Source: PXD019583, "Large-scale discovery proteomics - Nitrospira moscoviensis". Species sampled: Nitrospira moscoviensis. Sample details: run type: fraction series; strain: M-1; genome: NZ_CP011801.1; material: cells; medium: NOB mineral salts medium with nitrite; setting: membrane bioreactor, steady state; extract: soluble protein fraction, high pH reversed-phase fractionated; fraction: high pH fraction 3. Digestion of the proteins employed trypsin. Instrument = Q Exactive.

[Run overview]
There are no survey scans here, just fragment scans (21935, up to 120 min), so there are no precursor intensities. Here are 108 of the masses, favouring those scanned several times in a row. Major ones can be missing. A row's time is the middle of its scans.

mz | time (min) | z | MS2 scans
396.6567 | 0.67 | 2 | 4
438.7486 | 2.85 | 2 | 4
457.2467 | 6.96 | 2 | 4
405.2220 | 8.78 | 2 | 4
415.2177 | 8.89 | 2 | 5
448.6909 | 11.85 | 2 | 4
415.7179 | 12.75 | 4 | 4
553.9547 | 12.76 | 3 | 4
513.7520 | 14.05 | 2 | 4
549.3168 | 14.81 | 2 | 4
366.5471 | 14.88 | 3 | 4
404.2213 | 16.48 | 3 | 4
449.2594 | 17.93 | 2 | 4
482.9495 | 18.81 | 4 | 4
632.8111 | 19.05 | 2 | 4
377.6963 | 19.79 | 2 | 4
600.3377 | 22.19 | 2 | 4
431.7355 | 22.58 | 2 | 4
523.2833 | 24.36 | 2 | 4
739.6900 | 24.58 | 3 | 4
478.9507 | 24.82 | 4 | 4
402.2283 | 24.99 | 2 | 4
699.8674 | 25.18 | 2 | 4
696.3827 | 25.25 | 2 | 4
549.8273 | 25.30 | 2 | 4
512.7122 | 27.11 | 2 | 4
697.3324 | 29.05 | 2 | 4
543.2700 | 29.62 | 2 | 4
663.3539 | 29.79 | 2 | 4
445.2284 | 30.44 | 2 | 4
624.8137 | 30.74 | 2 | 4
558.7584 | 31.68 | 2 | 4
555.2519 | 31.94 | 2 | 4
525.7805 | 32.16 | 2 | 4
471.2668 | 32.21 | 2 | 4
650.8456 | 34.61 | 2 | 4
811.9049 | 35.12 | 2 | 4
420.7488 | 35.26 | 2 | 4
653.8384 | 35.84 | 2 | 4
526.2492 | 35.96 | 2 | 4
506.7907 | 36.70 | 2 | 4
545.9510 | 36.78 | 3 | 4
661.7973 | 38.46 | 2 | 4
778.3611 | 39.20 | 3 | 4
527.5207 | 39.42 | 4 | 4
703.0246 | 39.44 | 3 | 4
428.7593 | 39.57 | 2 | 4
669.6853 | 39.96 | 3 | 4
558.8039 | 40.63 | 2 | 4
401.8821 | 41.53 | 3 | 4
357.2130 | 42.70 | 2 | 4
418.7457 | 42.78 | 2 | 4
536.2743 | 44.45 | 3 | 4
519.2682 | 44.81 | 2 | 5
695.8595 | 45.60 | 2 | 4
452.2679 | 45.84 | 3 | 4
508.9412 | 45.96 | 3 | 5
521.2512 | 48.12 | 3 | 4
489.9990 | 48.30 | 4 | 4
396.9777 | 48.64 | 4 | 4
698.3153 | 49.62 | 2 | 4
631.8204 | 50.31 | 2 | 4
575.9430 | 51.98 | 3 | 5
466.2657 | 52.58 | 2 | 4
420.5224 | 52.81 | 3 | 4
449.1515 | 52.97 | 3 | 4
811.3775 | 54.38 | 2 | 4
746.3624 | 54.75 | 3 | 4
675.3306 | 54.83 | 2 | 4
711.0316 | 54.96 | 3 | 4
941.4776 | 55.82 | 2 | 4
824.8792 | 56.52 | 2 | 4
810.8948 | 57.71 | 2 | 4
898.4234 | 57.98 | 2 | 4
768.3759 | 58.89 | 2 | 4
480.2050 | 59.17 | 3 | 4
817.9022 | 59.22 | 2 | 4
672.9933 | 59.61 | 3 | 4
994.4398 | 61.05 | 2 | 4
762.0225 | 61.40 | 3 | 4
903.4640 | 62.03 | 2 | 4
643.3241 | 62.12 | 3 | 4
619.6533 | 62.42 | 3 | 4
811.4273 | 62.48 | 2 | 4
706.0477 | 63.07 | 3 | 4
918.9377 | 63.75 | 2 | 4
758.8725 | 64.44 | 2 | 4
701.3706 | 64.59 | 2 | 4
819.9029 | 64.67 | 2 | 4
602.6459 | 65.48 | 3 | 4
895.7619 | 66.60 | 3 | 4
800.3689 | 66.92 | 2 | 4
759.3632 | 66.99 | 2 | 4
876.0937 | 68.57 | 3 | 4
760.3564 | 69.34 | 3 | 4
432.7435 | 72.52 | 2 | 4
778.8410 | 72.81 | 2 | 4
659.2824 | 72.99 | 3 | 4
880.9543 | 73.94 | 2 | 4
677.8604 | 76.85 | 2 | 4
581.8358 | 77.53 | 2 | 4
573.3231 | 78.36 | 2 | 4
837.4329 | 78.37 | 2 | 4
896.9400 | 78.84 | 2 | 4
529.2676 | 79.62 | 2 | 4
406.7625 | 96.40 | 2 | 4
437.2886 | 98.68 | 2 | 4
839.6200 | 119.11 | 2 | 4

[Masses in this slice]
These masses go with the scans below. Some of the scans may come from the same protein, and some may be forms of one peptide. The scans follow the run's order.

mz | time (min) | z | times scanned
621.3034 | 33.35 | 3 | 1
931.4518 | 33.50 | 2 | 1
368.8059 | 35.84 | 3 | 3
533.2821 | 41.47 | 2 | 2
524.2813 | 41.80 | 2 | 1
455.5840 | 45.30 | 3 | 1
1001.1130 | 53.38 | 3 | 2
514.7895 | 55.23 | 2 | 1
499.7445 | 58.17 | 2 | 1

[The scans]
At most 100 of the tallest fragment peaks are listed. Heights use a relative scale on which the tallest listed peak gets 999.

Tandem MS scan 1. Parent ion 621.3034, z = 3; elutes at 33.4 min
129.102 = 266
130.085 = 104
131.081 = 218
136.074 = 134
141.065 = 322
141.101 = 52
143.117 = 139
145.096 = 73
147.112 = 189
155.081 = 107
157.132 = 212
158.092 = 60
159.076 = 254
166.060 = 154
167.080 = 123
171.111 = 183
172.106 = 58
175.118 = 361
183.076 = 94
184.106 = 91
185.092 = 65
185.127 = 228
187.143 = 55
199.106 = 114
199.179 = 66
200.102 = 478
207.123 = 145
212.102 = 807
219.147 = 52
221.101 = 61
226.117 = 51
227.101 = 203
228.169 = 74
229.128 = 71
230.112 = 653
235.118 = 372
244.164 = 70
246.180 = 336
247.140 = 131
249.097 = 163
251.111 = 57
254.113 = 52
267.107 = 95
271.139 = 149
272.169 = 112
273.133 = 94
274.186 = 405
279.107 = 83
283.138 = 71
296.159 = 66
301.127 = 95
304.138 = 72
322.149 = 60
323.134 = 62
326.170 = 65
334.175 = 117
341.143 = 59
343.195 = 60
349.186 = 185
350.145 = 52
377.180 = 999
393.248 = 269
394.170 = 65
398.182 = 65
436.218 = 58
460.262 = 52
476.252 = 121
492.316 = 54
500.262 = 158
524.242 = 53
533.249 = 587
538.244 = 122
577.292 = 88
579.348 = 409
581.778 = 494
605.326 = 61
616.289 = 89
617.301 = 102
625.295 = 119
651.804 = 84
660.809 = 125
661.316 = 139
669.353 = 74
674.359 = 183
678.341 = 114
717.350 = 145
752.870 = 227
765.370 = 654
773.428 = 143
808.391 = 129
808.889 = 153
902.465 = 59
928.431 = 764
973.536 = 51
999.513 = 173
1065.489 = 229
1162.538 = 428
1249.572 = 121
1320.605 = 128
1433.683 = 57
Labelled peaks:
a_2: 131.081
immonium Y: 136.074
b_2-H2O: 141.065
int(AL-CO): 157.132
y_1-NH3: 158.092
b_2: 159.076
int(SP-H2O): 167.080
int(AQ-CO): 172.106
y_1: 175.118
int(SP): 185.092
int(AL): 185.127
int(AQ): 200.102
int(PH-CO): 207.123
b_3-H2O: 212.102
b_3: 230.112
int(PH): 235.118
int(AQA): 271.139
int(HY-CO): 273.133
y_2: 274.186
int(HY): 301.127
int(SPH-H2O): 304.138
int(SPH): 322.149
b_4-NH3: 341.143
int(ALAS): 343.195
int(PHY): 398.182
y_9-H2O²⁺: 524.242
y_9²⁺: 533.249
y_5: 577.292
y_10²⁺: 581.778
y_11-H2O²⁺: 616.289
y_11²⁺: 625.295
y_12-H2O²⁺: 651.804
y_12²⁺: 660.809
y_6-NH3: 661.316
y_6: 678.341
y_13²⁺: 717.350
y_14²⁺: 752.870
y_7: 765.370
y_15-NH3²⁺: 808.391
y_15-NH3²⁺ 13C: 808.889
y_8: 928.431
y_9: 1065.489
y_10: 1162.538
y_11: 1249.572
y_12: 1320.605
y_13: 1433.683
Proposed peptides:
  GTAQALASPHYSTSSEVR | 99%
Probable co-eluting peptide: GIAPEVSQGAGVR [z=2] - b_2 171.111, y_7 674.359, y_8 773.428, y_9 902.465, y_10 999.513

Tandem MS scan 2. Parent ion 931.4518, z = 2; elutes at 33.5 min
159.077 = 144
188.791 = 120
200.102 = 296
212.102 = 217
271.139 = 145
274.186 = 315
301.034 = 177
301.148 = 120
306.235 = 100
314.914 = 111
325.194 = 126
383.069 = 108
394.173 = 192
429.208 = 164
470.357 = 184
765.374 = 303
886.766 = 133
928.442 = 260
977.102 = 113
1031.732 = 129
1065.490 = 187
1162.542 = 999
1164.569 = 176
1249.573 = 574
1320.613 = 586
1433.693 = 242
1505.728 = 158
Same neutral mass as scan 1, at another charge and at about the same time. Recurring here: that scan's y_2, y_7, y_8, y_9, y_10, y_11, y_12 and y_13.
Labelled peaks:
b_2: 159.077
int(AQ): 200.102
b_3-H2O: 212.102
int(AQA): 271.139
y_2: 274.186
int(TAQ): 301.148
b_5: 429.208
y_7: 765.374
y_8: 928.442
y_9: 1065.490
y_10: 1162.542
y_11: 1249.573
y_12: 1320.613
y_13: 1433.693
Proposed peptides:
  GTAQALASPHYSTSSEVR | 98%

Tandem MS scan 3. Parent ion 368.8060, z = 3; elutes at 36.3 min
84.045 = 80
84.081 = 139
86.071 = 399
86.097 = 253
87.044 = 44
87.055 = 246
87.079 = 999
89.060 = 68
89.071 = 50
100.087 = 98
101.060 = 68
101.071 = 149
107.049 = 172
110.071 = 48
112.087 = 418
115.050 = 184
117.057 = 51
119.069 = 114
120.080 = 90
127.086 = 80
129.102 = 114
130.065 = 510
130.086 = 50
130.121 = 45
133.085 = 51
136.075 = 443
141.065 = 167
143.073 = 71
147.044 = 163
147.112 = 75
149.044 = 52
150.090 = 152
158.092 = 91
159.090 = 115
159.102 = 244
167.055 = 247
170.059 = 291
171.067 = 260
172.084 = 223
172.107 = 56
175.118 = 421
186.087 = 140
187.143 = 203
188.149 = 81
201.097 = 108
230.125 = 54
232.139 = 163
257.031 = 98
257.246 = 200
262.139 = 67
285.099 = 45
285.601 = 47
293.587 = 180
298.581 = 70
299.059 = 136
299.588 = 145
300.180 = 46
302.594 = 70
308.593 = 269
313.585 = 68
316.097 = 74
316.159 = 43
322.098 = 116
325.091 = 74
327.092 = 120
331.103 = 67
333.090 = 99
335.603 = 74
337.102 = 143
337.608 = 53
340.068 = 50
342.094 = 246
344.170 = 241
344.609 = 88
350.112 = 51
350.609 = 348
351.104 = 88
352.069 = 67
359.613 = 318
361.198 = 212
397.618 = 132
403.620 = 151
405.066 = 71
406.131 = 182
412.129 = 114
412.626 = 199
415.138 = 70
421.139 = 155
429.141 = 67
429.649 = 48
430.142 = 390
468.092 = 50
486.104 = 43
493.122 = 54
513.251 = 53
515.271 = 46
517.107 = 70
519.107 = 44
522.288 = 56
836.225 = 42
Labelled peaks: nothing assigned
Proposed peptides: no confident match

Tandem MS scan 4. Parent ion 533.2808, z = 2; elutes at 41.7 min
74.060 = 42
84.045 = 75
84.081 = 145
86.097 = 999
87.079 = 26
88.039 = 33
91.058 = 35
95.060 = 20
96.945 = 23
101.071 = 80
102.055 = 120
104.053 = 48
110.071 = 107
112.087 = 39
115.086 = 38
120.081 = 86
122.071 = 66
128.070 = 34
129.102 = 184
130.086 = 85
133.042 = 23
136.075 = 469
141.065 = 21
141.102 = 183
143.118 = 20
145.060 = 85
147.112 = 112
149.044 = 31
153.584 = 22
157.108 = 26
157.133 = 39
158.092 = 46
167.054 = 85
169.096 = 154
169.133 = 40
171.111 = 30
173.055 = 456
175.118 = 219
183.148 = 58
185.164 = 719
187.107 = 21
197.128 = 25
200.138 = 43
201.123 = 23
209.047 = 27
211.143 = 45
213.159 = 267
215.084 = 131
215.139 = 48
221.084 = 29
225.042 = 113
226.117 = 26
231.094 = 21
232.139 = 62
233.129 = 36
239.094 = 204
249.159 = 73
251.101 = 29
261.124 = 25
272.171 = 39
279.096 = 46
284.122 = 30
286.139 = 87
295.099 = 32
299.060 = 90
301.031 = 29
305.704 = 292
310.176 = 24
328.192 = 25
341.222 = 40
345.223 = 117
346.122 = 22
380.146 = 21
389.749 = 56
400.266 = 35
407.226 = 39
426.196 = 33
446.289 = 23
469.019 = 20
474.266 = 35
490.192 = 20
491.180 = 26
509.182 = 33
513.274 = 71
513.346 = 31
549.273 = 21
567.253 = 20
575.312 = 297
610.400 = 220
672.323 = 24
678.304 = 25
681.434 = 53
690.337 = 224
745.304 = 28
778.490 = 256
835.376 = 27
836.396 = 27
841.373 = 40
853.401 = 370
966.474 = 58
Labelled peaks:
immonium T: 74.060
immonium E-H2O: 84.045
immonium L/I: 86.097
immonium D: 88.039
immonium E: 102.055
immonium R-NH3: 112.087
immonium Y: 136.075
int(IG-CO): 143.118
y_1-H2O: 157.108
y_1-NH3: 158.092
int(IG): 171.111
y_1: 175.118
a_2: 185.164
b_2: 213.159
y_2: 232.139
int(YD-CO): 251.101
int(YD): 279.096
y_3-NH3: 328.192
y_3: 345.223
int(DTE): 346.122
int(YDT): 380.146
y_4: 474.266
int(YDTE): 509.182
y_5: 575.312
y_6-H2O: 672.323
y_6: 690.337
y_7: 853.401
Proposed peptides:
  VLYDTEIGR | 99%

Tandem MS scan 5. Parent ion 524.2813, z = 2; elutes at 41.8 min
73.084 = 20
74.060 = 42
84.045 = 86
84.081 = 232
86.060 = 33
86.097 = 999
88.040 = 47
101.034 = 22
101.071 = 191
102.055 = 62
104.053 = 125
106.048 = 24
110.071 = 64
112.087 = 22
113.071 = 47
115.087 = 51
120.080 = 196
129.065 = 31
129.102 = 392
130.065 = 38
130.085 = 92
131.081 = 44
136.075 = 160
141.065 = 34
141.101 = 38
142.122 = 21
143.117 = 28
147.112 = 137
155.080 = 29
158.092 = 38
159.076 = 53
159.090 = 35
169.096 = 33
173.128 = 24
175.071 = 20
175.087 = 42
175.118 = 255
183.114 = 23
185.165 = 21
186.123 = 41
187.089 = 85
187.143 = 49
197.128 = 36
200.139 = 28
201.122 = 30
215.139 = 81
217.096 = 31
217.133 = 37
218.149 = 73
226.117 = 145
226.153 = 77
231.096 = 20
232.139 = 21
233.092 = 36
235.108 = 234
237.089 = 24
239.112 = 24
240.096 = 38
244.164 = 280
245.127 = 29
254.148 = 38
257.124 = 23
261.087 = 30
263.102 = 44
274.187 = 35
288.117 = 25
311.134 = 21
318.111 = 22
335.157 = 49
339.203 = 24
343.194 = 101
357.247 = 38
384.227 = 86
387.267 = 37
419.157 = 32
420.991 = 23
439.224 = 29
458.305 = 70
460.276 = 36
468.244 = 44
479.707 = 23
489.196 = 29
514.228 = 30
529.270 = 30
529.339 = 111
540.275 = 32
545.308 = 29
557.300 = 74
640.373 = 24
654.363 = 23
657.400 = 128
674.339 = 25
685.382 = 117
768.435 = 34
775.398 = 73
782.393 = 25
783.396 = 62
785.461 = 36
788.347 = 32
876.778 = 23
Labelled peaks:
immonium Q-NH3: 84.045
immonium L/I: 86.097
a_1: 88.040
immonium Q: 101.071
immonium R-NH3: 112.087
immonium F: 120.080
y_1-NH3: 158.092
y_1: 175.118
a_2: 235.108
b_2: 263.102
y_2: 274.187
y_3: 387.267
y_4: 458.305
y_5: 529.339
y_6-NH3: 640.373
y_6: 657.400
y_7-NH3: 768.435
y_7: 785.461
Proposed peptides:
  DFQQAALVR | 99%

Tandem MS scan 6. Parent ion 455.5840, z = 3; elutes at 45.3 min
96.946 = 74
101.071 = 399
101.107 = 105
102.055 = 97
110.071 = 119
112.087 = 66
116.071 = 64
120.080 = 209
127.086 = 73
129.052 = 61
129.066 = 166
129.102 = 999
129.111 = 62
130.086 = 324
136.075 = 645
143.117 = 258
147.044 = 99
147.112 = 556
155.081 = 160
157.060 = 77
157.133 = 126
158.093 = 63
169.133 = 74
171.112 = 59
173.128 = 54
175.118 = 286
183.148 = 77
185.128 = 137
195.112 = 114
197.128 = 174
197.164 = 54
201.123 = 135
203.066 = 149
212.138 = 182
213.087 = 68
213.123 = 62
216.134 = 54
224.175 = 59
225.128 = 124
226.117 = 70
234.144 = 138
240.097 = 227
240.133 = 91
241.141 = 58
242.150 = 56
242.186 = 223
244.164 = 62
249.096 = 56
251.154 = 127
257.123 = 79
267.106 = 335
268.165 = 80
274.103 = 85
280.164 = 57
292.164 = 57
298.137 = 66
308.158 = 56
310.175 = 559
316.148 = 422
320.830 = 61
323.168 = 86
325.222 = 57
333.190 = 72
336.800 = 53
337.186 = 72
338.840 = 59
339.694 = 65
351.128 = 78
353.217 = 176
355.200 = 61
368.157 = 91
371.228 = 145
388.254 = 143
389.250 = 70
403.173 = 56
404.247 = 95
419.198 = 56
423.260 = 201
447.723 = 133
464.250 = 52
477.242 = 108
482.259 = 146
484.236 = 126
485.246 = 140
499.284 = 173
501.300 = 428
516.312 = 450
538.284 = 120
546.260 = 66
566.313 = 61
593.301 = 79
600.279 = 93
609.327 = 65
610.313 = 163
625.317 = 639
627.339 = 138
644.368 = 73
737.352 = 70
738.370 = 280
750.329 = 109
Labelled peaks:
immonium Q: 101.071
a_1: 101.107
immonium E: 102.055
y_1-H2O: 129.102
y_1-NH3: 130.086
immonium Y: 136.075
y_1: 147.112
b_2-H2O: 224.175
b_4-H2O²⁺: 241.141
b_2: 242.186
y_2-H2O: 292.164
int(LSD-H2O): 298.137
y_2: 310.175
int(LSD): 316.148
b_3-H2O: 353.217
b_3: 371.228
y_3: 423.260
b_4-NH3: 482.259
b_4: 499.284
y_4: 538.284
b_5-H2O: 609.327
b_5-NH3: 610.313
y_5: 625.317
b_5: 627.339
Proposed peptides:
  KLEQQLSDLYK | 99%

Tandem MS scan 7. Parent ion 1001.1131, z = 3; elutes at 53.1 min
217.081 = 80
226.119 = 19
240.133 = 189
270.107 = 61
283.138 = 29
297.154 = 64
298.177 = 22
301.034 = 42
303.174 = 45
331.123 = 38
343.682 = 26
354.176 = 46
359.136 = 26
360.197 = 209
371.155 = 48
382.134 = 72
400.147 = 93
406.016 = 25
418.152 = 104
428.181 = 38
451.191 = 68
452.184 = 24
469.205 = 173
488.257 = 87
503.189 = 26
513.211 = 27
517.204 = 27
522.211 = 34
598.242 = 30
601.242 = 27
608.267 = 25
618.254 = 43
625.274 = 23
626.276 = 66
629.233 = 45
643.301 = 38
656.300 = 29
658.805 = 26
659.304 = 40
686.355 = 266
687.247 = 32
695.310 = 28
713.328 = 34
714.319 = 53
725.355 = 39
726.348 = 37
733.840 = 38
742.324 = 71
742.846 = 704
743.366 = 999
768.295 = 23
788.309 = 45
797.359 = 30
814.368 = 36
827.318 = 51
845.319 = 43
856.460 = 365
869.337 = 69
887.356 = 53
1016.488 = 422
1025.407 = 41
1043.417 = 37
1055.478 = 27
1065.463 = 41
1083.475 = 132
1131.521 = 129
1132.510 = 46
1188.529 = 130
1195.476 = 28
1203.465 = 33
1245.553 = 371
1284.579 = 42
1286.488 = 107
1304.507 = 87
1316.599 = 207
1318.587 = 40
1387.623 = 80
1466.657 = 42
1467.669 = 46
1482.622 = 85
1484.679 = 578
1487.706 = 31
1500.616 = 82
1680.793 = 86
Labelled peaks: nothing assigned
Proposed peptides: no reliable match

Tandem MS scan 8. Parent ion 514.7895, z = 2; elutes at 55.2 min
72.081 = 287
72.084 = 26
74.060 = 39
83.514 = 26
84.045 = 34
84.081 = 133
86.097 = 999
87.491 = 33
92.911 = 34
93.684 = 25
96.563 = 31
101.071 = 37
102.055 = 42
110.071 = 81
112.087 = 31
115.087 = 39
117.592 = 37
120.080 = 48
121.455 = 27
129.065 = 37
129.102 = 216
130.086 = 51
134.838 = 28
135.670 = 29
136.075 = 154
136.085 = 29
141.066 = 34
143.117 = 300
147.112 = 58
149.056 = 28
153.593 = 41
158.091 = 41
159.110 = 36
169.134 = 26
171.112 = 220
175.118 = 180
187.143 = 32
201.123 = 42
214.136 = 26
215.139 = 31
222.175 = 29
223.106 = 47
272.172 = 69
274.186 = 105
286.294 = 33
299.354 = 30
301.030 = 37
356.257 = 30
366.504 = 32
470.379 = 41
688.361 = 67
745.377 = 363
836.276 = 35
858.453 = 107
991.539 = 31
Labelled peaks:
immonium V: 72.081
immonium E-H2O: 84.045
immonium L/I: 86.097
immonium E: 102.055
immonium R-NH3: 112.087
a_2: 143.117
y_1-NH3: 158.091
b_2: 171.112
y_1: 175.118
y_2: 274.186
y_6: 688.361
y_7: 745.377
y_8: 858.453
Proposed peptides:
  GLLGGDLEVR | 98%

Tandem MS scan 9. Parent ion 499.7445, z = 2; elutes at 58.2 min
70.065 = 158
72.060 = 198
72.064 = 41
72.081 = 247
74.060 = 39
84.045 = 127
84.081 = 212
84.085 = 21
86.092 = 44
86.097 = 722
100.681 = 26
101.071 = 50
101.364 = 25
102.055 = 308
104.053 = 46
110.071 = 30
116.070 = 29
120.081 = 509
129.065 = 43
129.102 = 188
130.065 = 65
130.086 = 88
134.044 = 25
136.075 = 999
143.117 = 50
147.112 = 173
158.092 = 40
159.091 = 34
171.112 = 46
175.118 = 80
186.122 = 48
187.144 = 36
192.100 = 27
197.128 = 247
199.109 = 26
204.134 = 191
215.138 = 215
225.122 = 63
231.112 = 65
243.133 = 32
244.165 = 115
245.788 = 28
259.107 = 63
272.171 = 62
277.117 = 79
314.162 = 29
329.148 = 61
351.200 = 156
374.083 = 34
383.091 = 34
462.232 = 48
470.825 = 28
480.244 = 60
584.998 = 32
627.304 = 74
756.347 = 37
Labelled peaks:
immonium E-H2O: 84.045
immonium K-NH3: 84.081
immonium L/I: 86.097
a_1: 102.055
immonium F: 120.081
y_1-H2O: 129.102
y_1-NH3: 130.086
y_1: 147.112
y_2-H2O: 186.122
y_2: 204.134
a_2: 215.138
b_2-H2O: 225.122
b_2: 243.133
int(EF-H2O): 259.107
int(EF): 277.117
y_5²⁺: 314.162
y_3: 351.200
y_4-H2O: 462.232
y_4: 480.244
y_5: 627.304
y_6: 756.347
Proposed peptides:
  ELEFEFGK | 99%

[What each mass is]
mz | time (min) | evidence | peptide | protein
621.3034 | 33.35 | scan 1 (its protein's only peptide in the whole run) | GTAQALASPHYSTSSEVR | Putative Universal stress protein (A0A0K2GH84) (rests on one peptide)
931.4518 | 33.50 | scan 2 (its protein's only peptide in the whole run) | GTAQALASPHYSTSSEVR | Putative Universal stress protein (A0A0K2GH84) (rests on one peptide)
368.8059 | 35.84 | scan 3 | unknown | -
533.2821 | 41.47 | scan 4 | VLYDTEIGR | Uncharacterized protein (A0A0K2G9V9)
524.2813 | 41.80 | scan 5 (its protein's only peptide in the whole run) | DFQQAALVR | panC (rests on one peptide)
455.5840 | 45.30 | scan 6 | KLEQQLSDLYK | Uncharacterized protein (A0A0K2G9V9)
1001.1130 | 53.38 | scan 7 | unknown | -
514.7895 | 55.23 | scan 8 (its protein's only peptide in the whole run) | GLLGGDLEVR | Putative Uncharacterized ABC-type transport system, permease component YbbP (A0A0K2G6V5) (rests on one peptide)
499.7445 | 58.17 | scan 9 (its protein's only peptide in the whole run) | ELEFEFGK | Putative SAM-dependent methyltransferase (A0A0K2GGA7) (rests on one peptide)

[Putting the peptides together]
- Scans 4 and 6: 2 peptides of Uncharacterized protein (NITMOv2_1328, A0A0K2G9V9). These scans cover residues 45-55 and 74-82 of its 108 residues.